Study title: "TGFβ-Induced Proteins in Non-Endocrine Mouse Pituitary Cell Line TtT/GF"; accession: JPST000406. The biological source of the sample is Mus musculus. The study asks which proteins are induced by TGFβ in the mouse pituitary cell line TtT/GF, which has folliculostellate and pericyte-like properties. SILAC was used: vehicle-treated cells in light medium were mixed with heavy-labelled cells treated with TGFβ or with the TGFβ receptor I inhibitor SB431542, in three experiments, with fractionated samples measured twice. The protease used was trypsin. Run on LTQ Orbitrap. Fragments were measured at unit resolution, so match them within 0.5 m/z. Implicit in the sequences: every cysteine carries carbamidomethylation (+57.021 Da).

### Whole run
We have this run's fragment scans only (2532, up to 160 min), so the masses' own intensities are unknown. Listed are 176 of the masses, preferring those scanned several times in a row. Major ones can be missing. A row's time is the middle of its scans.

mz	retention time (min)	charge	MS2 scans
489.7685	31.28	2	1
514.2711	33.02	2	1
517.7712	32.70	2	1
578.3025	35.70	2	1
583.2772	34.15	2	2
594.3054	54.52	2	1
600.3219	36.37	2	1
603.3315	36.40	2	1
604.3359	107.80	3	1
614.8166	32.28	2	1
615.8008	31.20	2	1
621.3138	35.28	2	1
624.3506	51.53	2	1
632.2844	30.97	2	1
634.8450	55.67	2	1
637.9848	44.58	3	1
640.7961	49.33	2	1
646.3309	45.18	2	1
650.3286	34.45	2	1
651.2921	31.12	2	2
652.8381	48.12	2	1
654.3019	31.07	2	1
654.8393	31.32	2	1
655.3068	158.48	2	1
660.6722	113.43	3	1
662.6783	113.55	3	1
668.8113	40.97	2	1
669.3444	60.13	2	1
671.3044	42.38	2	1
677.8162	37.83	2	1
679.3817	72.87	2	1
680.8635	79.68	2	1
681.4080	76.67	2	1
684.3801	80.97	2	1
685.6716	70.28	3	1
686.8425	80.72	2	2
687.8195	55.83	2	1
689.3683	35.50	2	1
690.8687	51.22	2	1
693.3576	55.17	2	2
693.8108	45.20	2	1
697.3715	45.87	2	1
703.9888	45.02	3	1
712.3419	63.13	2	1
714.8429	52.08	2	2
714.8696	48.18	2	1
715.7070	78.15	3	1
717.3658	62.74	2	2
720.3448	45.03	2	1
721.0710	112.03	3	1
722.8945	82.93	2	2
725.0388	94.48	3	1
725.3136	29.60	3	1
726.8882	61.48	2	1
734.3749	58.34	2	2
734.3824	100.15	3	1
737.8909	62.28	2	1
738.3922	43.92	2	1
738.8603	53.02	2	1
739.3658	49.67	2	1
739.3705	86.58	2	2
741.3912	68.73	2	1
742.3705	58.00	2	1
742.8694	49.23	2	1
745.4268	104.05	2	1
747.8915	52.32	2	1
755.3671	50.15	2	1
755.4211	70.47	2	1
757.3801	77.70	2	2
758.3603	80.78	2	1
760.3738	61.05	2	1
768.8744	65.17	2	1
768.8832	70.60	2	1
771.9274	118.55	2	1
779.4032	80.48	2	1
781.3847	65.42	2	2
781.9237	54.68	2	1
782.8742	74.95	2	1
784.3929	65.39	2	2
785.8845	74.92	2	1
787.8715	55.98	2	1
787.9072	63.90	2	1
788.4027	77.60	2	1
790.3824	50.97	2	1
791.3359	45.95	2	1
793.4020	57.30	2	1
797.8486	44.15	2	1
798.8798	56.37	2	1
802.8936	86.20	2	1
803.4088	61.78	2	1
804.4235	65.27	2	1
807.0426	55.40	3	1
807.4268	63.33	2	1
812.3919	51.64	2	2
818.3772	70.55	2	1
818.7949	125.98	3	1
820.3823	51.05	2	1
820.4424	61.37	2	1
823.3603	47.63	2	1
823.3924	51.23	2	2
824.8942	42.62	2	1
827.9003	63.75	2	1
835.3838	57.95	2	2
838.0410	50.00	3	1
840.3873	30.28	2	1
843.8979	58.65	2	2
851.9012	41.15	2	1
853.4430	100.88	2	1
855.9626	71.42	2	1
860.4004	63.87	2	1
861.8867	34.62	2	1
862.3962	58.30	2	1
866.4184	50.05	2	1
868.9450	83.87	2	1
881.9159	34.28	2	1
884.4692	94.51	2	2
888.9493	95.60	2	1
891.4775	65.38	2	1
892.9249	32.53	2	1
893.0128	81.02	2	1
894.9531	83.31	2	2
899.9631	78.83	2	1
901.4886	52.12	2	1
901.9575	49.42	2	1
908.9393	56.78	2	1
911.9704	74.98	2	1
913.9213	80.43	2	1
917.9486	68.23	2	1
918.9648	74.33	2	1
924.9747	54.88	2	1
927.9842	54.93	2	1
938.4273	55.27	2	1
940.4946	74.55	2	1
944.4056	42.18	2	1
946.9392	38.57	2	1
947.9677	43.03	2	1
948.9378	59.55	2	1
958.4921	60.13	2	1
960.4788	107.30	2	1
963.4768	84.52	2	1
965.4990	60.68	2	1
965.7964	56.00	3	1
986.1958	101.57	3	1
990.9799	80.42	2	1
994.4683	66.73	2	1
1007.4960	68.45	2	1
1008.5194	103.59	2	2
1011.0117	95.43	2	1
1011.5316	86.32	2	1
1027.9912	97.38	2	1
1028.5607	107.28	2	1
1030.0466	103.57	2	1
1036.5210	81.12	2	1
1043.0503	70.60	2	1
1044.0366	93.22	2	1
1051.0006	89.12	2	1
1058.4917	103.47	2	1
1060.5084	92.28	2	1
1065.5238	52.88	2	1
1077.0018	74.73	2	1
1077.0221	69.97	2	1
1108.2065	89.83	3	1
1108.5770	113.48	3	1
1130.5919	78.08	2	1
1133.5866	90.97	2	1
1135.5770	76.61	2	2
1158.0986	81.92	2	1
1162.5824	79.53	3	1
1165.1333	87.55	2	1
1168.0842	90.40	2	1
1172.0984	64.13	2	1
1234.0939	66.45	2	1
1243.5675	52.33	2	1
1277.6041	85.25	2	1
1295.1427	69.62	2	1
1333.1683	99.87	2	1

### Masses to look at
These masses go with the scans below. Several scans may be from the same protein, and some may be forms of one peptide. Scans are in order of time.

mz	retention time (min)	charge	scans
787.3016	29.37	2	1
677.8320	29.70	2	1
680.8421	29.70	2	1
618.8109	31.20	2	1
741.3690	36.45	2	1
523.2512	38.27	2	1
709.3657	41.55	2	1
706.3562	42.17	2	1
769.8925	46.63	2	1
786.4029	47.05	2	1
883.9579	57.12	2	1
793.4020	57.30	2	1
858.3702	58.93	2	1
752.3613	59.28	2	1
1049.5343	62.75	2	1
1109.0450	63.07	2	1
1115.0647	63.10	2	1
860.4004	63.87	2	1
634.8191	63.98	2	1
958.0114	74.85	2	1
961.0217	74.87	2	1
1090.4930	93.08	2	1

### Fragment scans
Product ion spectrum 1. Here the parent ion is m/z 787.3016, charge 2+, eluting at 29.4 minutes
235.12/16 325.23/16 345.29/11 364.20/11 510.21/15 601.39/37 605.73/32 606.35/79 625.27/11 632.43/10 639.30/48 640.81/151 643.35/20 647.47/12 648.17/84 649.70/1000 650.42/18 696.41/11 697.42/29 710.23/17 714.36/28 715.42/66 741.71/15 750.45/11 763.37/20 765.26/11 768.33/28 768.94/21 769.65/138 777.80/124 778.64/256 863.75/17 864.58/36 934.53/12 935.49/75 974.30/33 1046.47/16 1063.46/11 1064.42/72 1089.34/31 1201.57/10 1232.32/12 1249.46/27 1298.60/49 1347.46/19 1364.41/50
Possible identities:
1) CDPHEATCYDDGK(+6), confident, 99%
Annotated peaks: 325.23 (y3); 510.21 (b4); 601.39 (y10^2+); 639.30 (b5); 640.81 (y11-H2O^2+); 649.70 (y11^2+); 778.64 (precursor-H2O^2+); 864.58 (y7); 935.49 (y8); 1064.42 (y9); 1249.46 (b10); 1298.60 (y11); 1364.41 (b11)

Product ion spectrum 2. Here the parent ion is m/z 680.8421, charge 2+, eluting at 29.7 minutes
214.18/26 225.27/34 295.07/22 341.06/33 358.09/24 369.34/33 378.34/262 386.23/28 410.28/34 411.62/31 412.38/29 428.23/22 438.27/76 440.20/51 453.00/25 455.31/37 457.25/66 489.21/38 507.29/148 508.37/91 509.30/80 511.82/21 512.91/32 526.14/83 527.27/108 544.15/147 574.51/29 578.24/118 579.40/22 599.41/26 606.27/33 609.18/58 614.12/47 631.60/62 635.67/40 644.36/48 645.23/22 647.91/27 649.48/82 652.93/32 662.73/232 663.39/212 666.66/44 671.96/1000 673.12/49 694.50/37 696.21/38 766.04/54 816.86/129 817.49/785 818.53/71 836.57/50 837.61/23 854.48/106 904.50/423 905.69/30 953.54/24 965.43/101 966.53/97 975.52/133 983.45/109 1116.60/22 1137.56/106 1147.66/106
Possible identities:
1) VNGDASPAAAEPGAK(+6), confident, 99%
Annotated peaks: 214.18 (b2); 378.34 (y4); 386.23 (b4); 440.20 (b5-NH3); 457.25 (b5); 507.29 (y5); 526.14 (b6-H2O); 527.27 (b6-NH3); 544.15 (b6); 574.51 (y13^2+); 578.24 (y6); 579.40 (y6 isotope); 649.48 (y7); 671.96 (precursor-H2O^2+); 694.50 (b8-H2O); 817.49 (y9); 818.53 (y9 isotope); 836.57 (b10-H2O); 837.61 (b10-H2O isotope); 854.48 (b10); 904.50 (y10); 905.69 (y10 isotope); 965.43 (b11-H2O); 975.52 (y11); 983.45 (b11); 1137.56 (b13); 1147.66 (y13)

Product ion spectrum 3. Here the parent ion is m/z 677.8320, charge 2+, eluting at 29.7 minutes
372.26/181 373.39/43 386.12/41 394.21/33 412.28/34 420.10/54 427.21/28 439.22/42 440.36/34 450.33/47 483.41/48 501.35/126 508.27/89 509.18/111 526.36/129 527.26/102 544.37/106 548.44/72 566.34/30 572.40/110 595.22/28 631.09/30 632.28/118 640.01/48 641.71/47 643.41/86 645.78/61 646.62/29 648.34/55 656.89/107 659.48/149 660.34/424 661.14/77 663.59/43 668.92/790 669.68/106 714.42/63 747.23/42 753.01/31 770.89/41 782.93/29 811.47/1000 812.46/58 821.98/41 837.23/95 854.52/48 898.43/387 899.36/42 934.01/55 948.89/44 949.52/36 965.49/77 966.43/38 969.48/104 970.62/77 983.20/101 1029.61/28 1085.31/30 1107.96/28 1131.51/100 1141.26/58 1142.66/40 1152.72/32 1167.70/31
Against scan 2, the neutral mass is about 6.02 Da lighter. The peaks in common include that scan's b4, b6 and b10. Moved by the same mass: that scan's y4 to 372.26, y5 to 501.35, y6 to 572.40, y7 to 643.41, y9 to 811.47.
Possible identities:
1) VNGDASPAAAEPGAK, confident, 99%
Annotated peaks: 372.26 (y4); 373.39 (y4 isotope); 386.12 (b4); 439.22 (b5-H2O); 501.35 (y5); 526.36 (b6-H2O); 544.37 (b6); 572.40 (y6); 643.41 (y7); 668.92 (precursor-H2O^2+); 714.42 (y8); 811.47 (y9); 812.46 (y9 isotope); 854.52 (b10); 898.43 (y10); 899.36 (y10 isotope); 965.49 (b11-H2O); 969.48 (y11); 970.62 (y11 isotope)

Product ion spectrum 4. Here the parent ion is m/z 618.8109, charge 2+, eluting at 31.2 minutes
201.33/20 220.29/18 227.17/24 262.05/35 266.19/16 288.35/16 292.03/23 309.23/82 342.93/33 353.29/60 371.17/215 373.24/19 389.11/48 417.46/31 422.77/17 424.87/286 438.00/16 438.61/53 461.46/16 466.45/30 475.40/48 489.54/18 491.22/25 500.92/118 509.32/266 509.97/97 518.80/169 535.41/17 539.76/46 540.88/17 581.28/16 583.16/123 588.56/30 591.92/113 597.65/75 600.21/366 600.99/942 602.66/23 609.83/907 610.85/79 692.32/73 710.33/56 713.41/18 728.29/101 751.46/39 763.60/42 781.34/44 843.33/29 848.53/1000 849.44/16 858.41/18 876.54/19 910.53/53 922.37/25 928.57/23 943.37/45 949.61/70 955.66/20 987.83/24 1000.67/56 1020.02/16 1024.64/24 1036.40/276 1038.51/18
Possible identities:
1) AESTPEIAEQR(+6), confident, 99%
Annotated peaks: 309.23 (y2); 371.17 (b4-H2O); 389.11 (b4); 424.87 (y7^2+); 475.40 (y8^2+); 491.22 (y4-H2O); 509.32 (y4); 509.97 (y9-H2O^2+); 518.80 (y9^2+); 583.16 (y10^2+); 609.83 (precursor-H2O^2+); 710.33 (b7-H2O); 728.29 (b7); 751.46 (y6); 781.34 (b8-H2O); 848.53 (y7); 849.44 (y7 isotope); 910.53 (b9-H2O); 928.57 (b9); 949.61 (y8); 1036.40 (y9)

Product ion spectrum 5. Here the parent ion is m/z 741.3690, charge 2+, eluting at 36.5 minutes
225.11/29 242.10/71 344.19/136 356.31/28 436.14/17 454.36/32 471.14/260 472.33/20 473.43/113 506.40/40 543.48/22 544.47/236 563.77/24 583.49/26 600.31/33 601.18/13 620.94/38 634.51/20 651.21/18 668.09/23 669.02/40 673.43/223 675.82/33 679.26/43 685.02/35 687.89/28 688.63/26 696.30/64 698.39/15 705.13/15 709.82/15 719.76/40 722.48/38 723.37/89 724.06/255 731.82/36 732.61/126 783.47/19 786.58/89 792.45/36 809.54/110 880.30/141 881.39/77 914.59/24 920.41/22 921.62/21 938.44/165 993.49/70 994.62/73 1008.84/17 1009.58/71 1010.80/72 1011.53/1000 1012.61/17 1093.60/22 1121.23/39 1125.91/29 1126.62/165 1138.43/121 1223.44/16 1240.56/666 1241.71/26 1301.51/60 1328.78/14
Possible identities:
1) LQNDPQLEAEYR(+6), confident, 99%
Annotated peaks: 225.11 (b2-NH3); 242.10 (b2); 344.19 (y2); 356.31 (b3); 454.36 (b4-NH3); 471.14 (b4); 472.33 (b4 isotope); 473.43 (y3); 506.40 (y8^2+); 544.47 (y4); 563.77 (y9^2+); 620.94 (y10^2+); 673.43 (y5); 679.26 (b6-NH3); 685.02 (y11^2+); 696.30 (b6); 732.61 (precursor-H2O^2+); 786.58 (y6); 792.45 (b7-NH3); 809.54 (b7); 914.59 (y7); 920.41 (b8-H2O); 938.44 (b8); 993.49 (y8-H2O); 994.62 (y8-NH3); 1009.58 (b9); 1011.53 (y8); 1012.61 (y8 isotope); 1126.62 (y9); 1138.43 (b10); 1240.56 (y10); 1241.71 (y10 isotope); 1301.51 (b11)

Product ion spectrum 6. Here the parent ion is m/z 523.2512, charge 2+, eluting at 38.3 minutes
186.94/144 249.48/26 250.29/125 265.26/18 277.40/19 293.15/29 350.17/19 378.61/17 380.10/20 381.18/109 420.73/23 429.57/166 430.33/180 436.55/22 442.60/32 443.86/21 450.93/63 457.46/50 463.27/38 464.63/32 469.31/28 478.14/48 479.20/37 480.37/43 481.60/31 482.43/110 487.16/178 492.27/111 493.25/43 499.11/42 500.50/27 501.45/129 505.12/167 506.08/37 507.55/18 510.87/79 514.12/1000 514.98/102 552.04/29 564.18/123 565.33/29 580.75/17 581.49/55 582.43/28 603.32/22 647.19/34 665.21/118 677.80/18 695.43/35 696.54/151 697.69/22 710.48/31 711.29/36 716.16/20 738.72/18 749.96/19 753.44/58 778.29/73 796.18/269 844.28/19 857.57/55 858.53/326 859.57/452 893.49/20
Possible identities:
1) GEYDVTMPK(+6), confident, 99%
Annotated peaks: 186.94 (b2); 250.29 (y2); 381.18 (y3); 430.33 (y7^2+); 482.43 (y4); 514.12 (precursor-H2O^2+); 564.18 (b5); 565.33 (b5 isotope); 581.49 (y5); 582.43 (y5 isotope); 647.19 (b6-H2O); 665.21 (b6); 696.54 (y6); 697.69 (y6 isotope); 778.29 (b7-H2O); 796.18 (b7); 859.57 (y7); 893.49 (b8)

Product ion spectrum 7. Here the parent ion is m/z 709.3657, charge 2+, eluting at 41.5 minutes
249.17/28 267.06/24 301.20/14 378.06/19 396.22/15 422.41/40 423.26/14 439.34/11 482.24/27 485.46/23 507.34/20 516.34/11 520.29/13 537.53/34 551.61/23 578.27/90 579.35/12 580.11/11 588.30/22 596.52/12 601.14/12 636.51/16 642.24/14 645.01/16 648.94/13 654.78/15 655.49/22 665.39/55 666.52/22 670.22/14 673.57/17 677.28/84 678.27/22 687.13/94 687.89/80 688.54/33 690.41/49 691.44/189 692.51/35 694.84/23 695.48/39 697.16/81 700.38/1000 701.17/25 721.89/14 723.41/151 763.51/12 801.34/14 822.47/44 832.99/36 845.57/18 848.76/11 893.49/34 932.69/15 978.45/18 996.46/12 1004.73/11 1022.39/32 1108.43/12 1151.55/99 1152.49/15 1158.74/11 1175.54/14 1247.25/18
Possible identities:
1) EHEEAVSVDGVLK(+6), confident, 99%
Annotated peaks: 267.06 (b2); 422.41 (y4); 423.26 (y4 isotope); 507.34 (b4-H2O); 537.53 (y5); 578.27 (b5-H2O); 579.35 (b5-H2O isotope); 677.28 (b6-H2O); 678.27 (b6-H2O isotope); 695.48 (b6); 700.38 (precursor-H2O^2+); 723.41 (y7); 822.47 (y8); 893.49 (y9); 1022.39 (y10); 1151.55 (y11)

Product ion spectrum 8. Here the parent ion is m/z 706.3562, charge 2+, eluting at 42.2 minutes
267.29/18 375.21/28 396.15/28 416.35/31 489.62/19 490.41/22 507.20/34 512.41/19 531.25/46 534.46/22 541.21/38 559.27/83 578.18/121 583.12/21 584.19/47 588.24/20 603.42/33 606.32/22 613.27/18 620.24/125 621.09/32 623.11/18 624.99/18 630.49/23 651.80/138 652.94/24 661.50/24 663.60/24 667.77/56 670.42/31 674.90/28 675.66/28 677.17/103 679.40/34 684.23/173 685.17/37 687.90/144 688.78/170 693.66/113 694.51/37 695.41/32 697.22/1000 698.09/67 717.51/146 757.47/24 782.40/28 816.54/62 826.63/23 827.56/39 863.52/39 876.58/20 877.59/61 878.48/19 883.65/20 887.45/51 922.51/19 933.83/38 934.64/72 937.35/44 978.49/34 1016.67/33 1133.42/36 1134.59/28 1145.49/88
Against scan 7, the neutral mass is about 6.02 Da lighter. Shifted by that mass: that scan's y4 to 416.35, y5 to 531.25, y7 to 717.51, y8 to 816.54, y9 to 887.45.
Possible identities:
1) EHEEAVSVDGVLK, confident, 99%
Annotated peaks: 396.15 (b3); 416.35 (y4); 507.20 (b4-H2O); 531.25 (y5); 578.18 (b5-H2O); 677.17 (b6-H2O); 697.22 (precursor-H2O^2+); 717.51 (y7); 782.40 (b7); 816.54 (y8); 887.45 (y9); 978.49 (b9-H2O); 1145.49 (y11)

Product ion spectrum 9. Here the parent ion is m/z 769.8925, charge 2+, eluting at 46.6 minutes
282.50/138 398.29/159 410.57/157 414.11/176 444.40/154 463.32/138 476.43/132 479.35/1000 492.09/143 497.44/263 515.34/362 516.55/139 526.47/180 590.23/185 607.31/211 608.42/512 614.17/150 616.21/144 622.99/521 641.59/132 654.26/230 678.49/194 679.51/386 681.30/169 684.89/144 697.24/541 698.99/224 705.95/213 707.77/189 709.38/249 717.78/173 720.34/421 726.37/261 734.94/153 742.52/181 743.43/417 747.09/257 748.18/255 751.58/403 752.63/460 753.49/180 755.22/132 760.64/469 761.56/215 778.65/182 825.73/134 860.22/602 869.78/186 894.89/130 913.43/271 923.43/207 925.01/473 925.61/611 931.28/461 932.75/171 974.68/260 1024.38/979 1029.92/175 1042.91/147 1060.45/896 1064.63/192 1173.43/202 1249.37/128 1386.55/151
Possible identities:
1) TGQEVVFVAEPDNK(+6), confident, 99%
Annotated peaks: 398.29 (b4-H2O); 463.32 (y8^2+); 479.35 (y4); 497.44 (b5-H2O); 515.34 (b5); 590.23 (y5-H2O); 608.42 (y5); 614.17 (b6); 679.51 (y6); 743.43 (b7-H2O); 760.64 (precursor-H2O^2+); 778.65 (y7); 860.22 (b8); 913.43 (b9-H2O); 925.61 (y8); 931.28 (b9); 1024.38 (y9); 1060.45 (b10); 1386.55 (b13)

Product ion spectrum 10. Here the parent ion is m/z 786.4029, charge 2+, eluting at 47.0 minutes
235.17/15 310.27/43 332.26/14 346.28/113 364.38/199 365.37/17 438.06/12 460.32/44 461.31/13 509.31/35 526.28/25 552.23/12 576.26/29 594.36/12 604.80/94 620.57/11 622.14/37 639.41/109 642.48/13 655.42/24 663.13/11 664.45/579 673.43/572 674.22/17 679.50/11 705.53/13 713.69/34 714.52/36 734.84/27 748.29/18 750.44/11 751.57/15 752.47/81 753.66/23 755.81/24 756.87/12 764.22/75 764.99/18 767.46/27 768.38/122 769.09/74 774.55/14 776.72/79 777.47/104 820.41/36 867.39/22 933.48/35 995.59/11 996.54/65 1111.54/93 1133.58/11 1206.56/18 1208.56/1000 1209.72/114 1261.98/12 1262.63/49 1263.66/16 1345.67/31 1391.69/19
Possible identities:
1) LIHPDEDISLEER(+6), confident, 99%
Annotated peaks: 310.27 (y2); 346.28 (b3-H2O); 364.38 (b3); 365.37 (b3 isotope); 576.26 (b5); 604.80 (y10^2+); 639.41 (y5); 664.45 (y11-H2O^2+); 673.43 (y11^2+); 752.47 (y6); 753.66 (y6 isotope); 777.47 (precursor-H2O^2+); 820.41 (b7); 867.39 (y7); 933.48 (b8); 996.54 (y8); 1111.54 (y9); 1133.58 (b10); 1208.56 (y10); 1209.72 (y10 isotope); 1262.63 (b11); 1263.66 (b11 isotope); 1345.67 (y11); 1391.69 (b12)

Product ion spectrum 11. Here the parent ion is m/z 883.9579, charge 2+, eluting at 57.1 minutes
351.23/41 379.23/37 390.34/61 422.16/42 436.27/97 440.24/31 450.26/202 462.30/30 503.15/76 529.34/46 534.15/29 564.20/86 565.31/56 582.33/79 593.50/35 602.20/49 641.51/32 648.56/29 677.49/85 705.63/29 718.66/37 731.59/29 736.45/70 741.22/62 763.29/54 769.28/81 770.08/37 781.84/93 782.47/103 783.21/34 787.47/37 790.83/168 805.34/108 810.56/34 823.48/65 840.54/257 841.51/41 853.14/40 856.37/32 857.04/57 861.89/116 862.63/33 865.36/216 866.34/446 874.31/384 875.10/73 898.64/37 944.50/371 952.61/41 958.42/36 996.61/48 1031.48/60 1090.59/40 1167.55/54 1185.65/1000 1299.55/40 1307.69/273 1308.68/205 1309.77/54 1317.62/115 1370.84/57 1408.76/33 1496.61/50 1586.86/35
Possible identities:
1) EGPLGQPGSPGLGGLPGDR(+6), probable, 90%
Annotated peaks: 379.23 (b4-H2O); 436.27 (b5-H2O); 450.26 (y4); 564.20 (b6-H2O); 582.33 (b6); 593.50 (y13^2+); 677.49 (y7); 736.45 (b8); 790.83 (y17^2+); 805.34 (b9-H2O); 823.48 (b9); 944.50 (y10); 1090.59 (b12); 1185.65 (y13); 1317.62 (b15); 1370.84 (y15); 1586.86 (b18)

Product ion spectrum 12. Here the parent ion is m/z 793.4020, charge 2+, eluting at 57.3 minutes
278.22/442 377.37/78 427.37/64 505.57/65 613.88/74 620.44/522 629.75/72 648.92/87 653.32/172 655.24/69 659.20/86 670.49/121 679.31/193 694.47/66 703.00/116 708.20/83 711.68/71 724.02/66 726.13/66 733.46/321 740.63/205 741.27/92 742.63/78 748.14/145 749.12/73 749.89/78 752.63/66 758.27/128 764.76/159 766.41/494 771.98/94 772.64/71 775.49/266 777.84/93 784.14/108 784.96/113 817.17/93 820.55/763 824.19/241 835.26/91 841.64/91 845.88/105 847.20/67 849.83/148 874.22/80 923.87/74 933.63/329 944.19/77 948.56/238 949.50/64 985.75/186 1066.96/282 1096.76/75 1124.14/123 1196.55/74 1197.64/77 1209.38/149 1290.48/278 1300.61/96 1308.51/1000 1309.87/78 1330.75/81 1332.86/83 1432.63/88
Possible identities:
1) VECTYISIDQVPR(+6), confident, 99%
Annotated peaks: 278.22 (y2); 377.37 (y3); 505.57 (y4); 620.44 (y5); 653.32 (b5); 670.49 (y11-H2O^2+); 679.31 (y11^2+); 733.46 (y6); 766.41 (b6); 820.55 (y7); 933.63 (y8); 948.56 (b8-H2O); 1096.76 (y9); 1197.64 (y10); 1308.51 (b11)

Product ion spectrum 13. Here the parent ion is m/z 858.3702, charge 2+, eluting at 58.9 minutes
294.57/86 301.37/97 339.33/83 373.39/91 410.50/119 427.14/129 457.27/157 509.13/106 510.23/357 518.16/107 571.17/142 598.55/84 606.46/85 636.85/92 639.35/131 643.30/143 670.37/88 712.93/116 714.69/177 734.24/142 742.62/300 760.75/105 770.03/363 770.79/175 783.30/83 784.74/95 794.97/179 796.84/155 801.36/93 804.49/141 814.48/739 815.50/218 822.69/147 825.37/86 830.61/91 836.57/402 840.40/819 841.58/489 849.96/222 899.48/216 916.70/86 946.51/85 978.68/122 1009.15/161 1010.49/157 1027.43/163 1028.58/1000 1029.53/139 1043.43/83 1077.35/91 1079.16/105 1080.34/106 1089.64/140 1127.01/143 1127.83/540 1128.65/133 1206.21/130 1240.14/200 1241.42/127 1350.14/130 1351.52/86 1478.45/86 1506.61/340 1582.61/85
Possible identities:
1) ACDELVEEMEHYGK(+6), confident, 99%
Annotated peaks: 373.39 (y3); 510.23 (y4); 571.17 (b5-H2O); 639.35 (y5); 670.37 (b6-H2O); 899.48 (y7); 946.51 (b8); 1010.49 (y8-H2O); 1028.58 (y8); 1029.53 (y8 isotope); 1077.35 (b9); 1127.83 (y9); 1128.65 (y9 isotope); 1506.61 (b12)

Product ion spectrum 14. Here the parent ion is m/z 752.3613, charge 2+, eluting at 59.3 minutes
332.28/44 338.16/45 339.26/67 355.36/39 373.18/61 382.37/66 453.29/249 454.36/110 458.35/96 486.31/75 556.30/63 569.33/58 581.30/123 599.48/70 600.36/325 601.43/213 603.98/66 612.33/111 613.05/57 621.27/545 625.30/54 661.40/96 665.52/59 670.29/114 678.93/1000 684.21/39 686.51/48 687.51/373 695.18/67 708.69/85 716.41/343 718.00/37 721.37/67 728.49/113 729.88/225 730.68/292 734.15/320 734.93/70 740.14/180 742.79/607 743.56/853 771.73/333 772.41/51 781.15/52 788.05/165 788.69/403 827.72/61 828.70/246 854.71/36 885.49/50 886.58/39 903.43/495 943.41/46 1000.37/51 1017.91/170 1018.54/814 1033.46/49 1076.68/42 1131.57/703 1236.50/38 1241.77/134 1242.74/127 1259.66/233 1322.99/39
Possible identities:
1) FPQLDDTSFANSR(+6), confident, 99%
Annotated peaks: 355.36 (b3-H2O); 373.18 (b3); 382.37 (y3); 453.29 (y4); 458.35 (a4); 486.31 (b4); 600.36 (y5); 678.93 (y12^2+); 687.51 (y6); 716.41 (b6); 743.56 (precursor-H2O^2+); 885.49 (y8-H2O); 903.43 (y8); 1018.54 (y9); 1033.46 (b9-H2O); 1131.57 (y10); 1236.50 (b11); 1259.66 (y11)

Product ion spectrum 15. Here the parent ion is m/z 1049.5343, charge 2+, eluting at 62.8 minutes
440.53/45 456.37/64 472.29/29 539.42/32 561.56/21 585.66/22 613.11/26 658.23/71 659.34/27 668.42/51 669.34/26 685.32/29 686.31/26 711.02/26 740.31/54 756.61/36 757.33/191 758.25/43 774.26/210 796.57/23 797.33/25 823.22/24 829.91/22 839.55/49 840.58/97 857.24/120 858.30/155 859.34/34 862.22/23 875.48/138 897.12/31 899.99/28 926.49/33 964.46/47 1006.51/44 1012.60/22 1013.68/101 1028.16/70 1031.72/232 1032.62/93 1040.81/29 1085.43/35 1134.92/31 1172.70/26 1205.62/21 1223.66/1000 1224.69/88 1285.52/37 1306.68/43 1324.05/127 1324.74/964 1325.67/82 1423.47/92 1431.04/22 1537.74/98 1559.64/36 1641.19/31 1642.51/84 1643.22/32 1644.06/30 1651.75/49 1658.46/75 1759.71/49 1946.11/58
Possible identities:
1) VAEFNNVTPLSEEEVTSVK(+6), confident, 99%
Annotated peaks: 440.53 (y4); 539.42 (y5); 658.23 (b6-NH3); 659.34 (b6-NH3 isotope); 668.42 (y6); 669.34 (y6 isotope); 757.33 (b7-NH3); 758.25 (b7-NH3 isotope); 774.26 (b7); 797.33 (y7); 857.24 (b8-H2O); 858.30 (b8-NH3); 859.34 (b8-NH3 isotope); 875.48 (b8); 899.99 (y16^2+); 926.49 (y8); 964.46 (y17^2+); 1013.68 (y9); 1085.43 (b10); 1172.70 (b11); 1205.62 (y11-H2O); 1223.66 (y11); 1224.69 (y11 isotope); 1306.68 (y12-H2O); 1324.74 (y12); 1325.67 (y12 isotope); 1423.47 (y13); 1537.74 (y14); 1559.64 (b14); 1651.75 (y15); 1759.71 (b16); 1946.11 (b18)

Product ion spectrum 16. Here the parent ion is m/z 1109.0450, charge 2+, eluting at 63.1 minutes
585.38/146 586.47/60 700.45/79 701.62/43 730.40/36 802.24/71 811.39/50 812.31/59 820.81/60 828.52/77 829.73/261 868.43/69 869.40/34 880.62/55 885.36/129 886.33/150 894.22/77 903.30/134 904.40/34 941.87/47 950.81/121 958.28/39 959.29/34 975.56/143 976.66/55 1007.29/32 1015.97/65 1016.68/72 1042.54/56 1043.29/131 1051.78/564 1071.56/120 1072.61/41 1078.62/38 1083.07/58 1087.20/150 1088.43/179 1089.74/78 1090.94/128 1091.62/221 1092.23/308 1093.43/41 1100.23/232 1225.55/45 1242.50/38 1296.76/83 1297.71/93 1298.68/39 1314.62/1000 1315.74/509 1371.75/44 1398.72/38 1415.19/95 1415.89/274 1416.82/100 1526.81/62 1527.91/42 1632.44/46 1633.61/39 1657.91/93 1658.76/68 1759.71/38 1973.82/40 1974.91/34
Possible identities:
1) DAMLENQTPELFQDVNKPK, confident, 99%
Annotated peaks: 585.38 (y5); 586.47 (y5 isotope); 700.45 (y6); 701.62 (y6 isotope); 802.24 (b7); 811.39 (y7-NH3); 828.52 (y7); 829.73 (y14^2+); 885.36 (b8-H2O); 886.33 (b8-NH3); 894.22 (y15^2+); 903.30 (b8); 904.40 (b8 isotope); 950.81 (y16^2+); 975.56 (y8); 976.66 (y8 isotope); 1015.97 (y17^2+); 1051.78 (y18^2+); 1071.56 (y9-NH3); 1072.61 (y9-NH3 isotope); 1088.43 (y9); 1100.23 (precursor-H2O^2+); 1225.55 (b11-NH3); 1242.50 (b11); 1296.76 (y11-H2O); 1297.71 (y11-NH3); 1298.68 (y11-NH3 isotope); 1314.62 (y11); 1315.74 (y11 isotope); 1371.75 (b12-H2O); 1398.72 (y12-NH3); 1415.89 (y12); 1416.82 (y12 isotope); 1526.81 (y13-NH3); 1527.91 (y13-NH3 isotope); 1657.91 (y14); 1658.76 (y14 isotope); 1973.82 (b17); 1974.91 (b17 isotope)

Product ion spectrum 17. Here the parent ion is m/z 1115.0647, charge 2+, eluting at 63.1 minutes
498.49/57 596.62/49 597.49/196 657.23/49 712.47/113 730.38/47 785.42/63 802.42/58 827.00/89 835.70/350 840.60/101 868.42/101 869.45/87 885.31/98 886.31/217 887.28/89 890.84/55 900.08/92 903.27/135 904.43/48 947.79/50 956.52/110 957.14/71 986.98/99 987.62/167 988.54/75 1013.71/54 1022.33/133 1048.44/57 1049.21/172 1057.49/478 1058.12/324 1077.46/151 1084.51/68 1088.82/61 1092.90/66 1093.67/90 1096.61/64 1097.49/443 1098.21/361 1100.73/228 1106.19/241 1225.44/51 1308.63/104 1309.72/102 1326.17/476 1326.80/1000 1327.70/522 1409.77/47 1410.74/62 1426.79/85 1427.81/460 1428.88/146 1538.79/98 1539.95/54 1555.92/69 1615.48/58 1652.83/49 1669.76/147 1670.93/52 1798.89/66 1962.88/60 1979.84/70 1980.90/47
Relative to scan 16, this peptide measures about 12.04 Da heavier. The peaks in common include that scan's b7 and b8. Shifted by that mass: scan 16's y5 to 597.49, y6 to 712.47, y7 to 840.60, y8 to 987.62, y9 to 1100.73.
Possible identities:
1) DAMLENQTPELFQDVNK(+6)PK(+6), confident, 99%
Annotated peaks: 498.49 (y4); 597.49 (y5); 657.23 (b6-NH3); 712.47 (y6); 785.42 (b7-NH3); 802.42 (b7); 835.70 (y14^2+); 840.60 (y7); 885.31 (b8-H2O); 886.31 (b8-NH3); 887.28 (b8-NH3 isotope); 900.08 (y15^2+); 903.27 (b8); 904.43 (b8 isotope); 956.52 (y16^2+); 987.62 (y8); 988.54 (y8 isotope); 1022.33 (y17^2+); 1057.49 (y18^2+); 1100.73 (y9); 1106.19 (precursor-H2O^2+); 1326.80 (y11); 1327.70 (y11 isotope); 1409.77 (y12-H2O); 1410.74 (y12-NH3); 1427.81 (y12); 1428.88 (y12 isotope); 1538.79 (y13-NH3); 1539.95 (y13-NH3 isotope); 1555.92 (y13); 1652.83 (y14-NH3); 1669.76 (y14); 1670.93 (y14 isotope); 1798.89 (y15); 1962.88 (b17-NH3)

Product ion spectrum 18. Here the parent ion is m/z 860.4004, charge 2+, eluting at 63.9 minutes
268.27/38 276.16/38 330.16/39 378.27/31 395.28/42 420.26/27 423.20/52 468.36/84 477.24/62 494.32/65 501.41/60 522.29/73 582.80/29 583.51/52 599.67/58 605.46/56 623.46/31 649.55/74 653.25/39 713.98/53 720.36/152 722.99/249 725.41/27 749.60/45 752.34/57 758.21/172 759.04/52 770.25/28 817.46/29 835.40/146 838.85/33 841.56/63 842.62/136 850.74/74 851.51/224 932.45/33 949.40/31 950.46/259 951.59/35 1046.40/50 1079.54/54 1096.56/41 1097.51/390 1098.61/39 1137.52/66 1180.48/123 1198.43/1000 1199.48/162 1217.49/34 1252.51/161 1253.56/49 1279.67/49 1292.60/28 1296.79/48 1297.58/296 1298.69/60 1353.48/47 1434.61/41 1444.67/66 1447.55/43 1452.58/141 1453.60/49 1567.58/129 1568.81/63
Possible identities:
1) GFAFVTFDDHDTVDK(+6), confident, 99%
Annotated peaks: 268.27 (y2); 276.16 (b3); 395.28 (a4); 423.20 (b4); 468.36 (y4); 494.32 (a5); 522.29 (b5); 605.46 (b6-H2O); 623.46 (b6); 720.36 (y6); 722.99 (y12^2+); 752.34 (b7-H2O); 758.21 (y13^2+); 770.25 (b7); 817.46 (y7-H2O); 835.40 (y7); 851.51 (precursor-H2O^2+); 932.45 (y8-H2O); 950.46 (y8); 951.59 (y8 isotope); 1079.54 (y9-H2O); 1097.51 (y9); 1098.61 (y9 isotope); 1137.52 (b10); 1180.48 (y10-H2O); 1198.43 (y10); 1199.48 (y10 isotope); 1252.51 (b11); 1253.56 (b11 isotope); 1279.67 (y11-H2O); 1297.58 (y11); 1298.69 (y11 isotope); 1353.48 (b12); 1434.61 (b13-H2O); 1444.67 (y12); 1452.58 (b13); 1453.60 (b13 isotope); 1567.58 (b14)

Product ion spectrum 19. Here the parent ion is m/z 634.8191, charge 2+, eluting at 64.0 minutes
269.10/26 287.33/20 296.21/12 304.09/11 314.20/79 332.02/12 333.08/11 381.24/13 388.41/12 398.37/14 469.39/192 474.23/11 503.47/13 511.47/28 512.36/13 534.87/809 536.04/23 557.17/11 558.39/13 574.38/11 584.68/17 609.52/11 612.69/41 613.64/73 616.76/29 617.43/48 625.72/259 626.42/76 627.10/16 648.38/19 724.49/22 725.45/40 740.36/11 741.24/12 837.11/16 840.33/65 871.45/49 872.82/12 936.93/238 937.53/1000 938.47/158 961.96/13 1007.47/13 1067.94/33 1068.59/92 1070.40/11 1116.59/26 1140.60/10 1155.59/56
Possible identities:
1) ISMPDVDLNMK(+6), confident, 99%
Annotated peaks: 314.20 (b3-H2O); 469.39 (y8^2+); 511.47 (y4); 512.36 (y4 isotope); 534.87 (y9^2+); 625.72 (precursor-H2O^2+); 725.45 (y6); 840.33 (y7); 871.45 (b8); 937.53 (y8); 938.47 (y8 isotope); 1068.59 (y9); 1116.59 (b10); 1155.59 (y10)

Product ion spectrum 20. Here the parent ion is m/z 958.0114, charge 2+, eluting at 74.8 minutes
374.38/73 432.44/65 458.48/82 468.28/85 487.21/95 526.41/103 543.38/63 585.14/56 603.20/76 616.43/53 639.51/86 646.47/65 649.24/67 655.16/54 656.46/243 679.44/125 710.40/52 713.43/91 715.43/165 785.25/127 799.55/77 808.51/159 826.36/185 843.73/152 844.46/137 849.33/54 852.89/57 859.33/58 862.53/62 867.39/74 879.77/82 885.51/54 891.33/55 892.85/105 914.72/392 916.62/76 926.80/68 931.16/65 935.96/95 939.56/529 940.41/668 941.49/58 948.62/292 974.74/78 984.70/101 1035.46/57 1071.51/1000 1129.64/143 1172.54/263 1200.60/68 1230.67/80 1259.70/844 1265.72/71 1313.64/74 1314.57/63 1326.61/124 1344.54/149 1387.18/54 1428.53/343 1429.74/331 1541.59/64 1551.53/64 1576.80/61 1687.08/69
Possible identities:
1) LPQFGISTPGSDLDINIK, confident, 99%
Annotated peaks: 374.38 (y3); 468.28 (b4-H2O); 487.21 (y4); 526.41 (b5-NH3); 543.38 (b5); 639.51 (b6-NH3); 656.46 (b6); 715.43 (y6 or a7); 826.36 (b8-H2O); 844.46 (b8); 852.89 (y16^2+); 1071.51 (y10); 1172.54 (y11); 1200.60 (b12); 1259.70 (y12); 1313.64 (b13); 1314.57 (b13 isotope); 1428.53 (b14); 1429.74 (y14); 1541.59 (b15); 1576.80 (y15)

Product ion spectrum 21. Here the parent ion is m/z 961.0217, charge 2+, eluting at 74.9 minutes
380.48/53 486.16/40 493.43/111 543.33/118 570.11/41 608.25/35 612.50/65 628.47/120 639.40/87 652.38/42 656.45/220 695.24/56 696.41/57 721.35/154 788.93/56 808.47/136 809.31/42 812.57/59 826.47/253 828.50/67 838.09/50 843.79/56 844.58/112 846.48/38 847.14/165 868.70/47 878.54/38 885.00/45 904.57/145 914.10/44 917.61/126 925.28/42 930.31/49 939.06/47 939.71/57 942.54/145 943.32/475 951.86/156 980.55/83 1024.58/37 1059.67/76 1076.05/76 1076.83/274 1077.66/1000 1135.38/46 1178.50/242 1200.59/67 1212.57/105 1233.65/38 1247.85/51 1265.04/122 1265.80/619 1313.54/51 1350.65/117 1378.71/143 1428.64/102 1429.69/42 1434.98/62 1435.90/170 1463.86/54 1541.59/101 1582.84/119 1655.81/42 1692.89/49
Against scan 20, this peptide measures about 6.02 Da heavier. Recurring here: scan 20's b5, b6, b8, b12, b13, b14 and b15. Moved by the same mass: that scan's y3 to 380.48, y4 to 493.43, y10 to 1077.66, y11 to 1178.50, y12 to 1265.80.
Possible identities:
1) LPQFGISTPGSDLDINIK(+6), confident, 99%
Annotated peaks: 380.48 (y3); 486.16 (b4); 493.43 (y4); 543.33 (b5); 608.25 (y5); 628.47 (a6); 639.40 (b6-NH3); 656.45 (b6); 721.35 (y6); 826.47 (b8-H2O); 844.58 (b8); 847.14 (y16-H2O^2+); 904.57 (y17^2+); 951.86 (precursor-H2O^2+); 980.55 (y9); 1059.67 (y10-H2O); 1077.66 (y10); 1178.50 (y11); 1200.59 (b12); 1247.85 (y12-H2O); 1265.80 (y12); 1313.54 (b13); 1378.71 (y13); 1428.64 (b14); 1429.69 (b14 isotope); 1435.90 (y14); 1541.59 (b15); 1582.84 (y15); 1655.81 (b16); 1692.89 (y16-H2O)

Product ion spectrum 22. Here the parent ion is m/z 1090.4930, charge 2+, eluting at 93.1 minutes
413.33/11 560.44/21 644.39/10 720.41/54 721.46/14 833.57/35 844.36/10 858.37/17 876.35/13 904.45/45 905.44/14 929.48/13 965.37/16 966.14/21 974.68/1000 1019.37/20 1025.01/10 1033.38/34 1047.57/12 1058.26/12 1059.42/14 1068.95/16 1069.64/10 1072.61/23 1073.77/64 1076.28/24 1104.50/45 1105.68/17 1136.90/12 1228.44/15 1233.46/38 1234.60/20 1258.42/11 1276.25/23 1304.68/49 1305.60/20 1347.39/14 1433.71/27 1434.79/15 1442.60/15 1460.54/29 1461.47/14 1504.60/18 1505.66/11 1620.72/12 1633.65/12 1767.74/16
Possible identities:
1) MTPGCEAEAEAEALCFFIK(+6), confident, 99%
Annotated peaks: 560.44 (y4); 720.41 (y5); 721.46 (y5 isotope); 833.57 (y6); 904.45 (y7); 905.44 (y7 isotope); 974.68 (y17^2+); 1033.38 (y8); 1076.28 (b10); 1104.50 (y9); 1105.68 (y9 isotope); 1233.46 (y10); 1234.60 (y10 isotope); 1276.25 (b12); 1304.68 (y11); 1305.60 (y11 isotope); 1433.71 (y12); 1434.79 (y12 isotope); 1460.54 (b14); 1461.47 (b14 isotope)

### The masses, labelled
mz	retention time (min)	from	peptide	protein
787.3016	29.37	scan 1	CDPHEATCYDDGK(+6)	Fn1
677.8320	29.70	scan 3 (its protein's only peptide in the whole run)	VNGDASPAAAEPGAK	Marcks (rests on one peptide)
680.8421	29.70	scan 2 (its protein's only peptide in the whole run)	VNGDASPAAAEPGAK(+6)	Marcks (rests on one peptide)
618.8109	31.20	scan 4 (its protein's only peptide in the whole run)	AESTPEIAEQR(+6)	Gps1 (rests on one peptide)
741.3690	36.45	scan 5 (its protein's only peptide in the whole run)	LQNDPQLEAEYR(+6)	Ppl (rests on one peptide)
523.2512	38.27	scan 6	GEYDVTMPK(+6)	Ahnak
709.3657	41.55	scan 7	EHEEAVSVDGVLK(+6)	Mtap
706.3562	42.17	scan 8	EHEEAVSVDGVLK	Mtap
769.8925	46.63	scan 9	TGQEVVFVAEPDNK(+6)	Rpn2
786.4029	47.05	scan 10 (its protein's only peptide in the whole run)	LIHPDEDISLEER(+6)	Znf207 (rests on one peptide)
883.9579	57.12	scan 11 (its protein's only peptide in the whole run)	EGPLGQPGSPGLGGLPGDR(+6)	Col4a2 (rests on one peptide)
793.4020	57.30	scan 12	VECTYISIDQVPR(+6)	Scrn1
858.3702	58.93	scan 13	ACDELVEEMEHYGK(+6)	Plod2
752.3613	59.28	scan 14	FPQLDDTSFANSR(+6)	Fasn
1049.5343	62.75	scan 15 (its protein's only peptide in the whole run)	VAEFNNVTPLSEEEVTSVK(+6)	Map4 (rests on one peptide)
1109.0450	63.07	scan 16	DAMLENQTPELFQDVNKPK	Fasn
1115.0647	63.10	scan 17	DAMLENQTPELFQDVNK(+6)PK(+6)	Fasn
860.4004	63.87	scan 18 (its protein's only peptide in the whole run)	GFAFVTFDDHDTVDK(+6)	Hnrnpa3 (rests on one peptide)
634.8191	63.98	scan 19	ISMPDVDLNMK(+6)	Ahnak
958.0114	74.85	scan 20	LPQFGISTPGSDLDINIK	Ahnak
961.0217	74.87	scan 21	LPQFGISTPGSDLDINIK(+6)	Ahnak
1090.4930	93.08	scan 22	MTPGCEAEAEAEALCFFIK(+6)	Fasn

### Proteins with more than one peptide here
- Scans 6, 19, 20 and 21: 3 peptides of AHNAK nucleoprotein (Ahnak, E9Q616). These scans cover residues 961-969, 1194-1204 and 5188-5205 of its 5656 residues.
- Scans 14, 16, 17 and 22: 3 peptides of Fatty acid synthase (Fasn, P19096). These scans cover residues 1705-1717, 1970-1988 and 2348-2366 of its 2504 residues.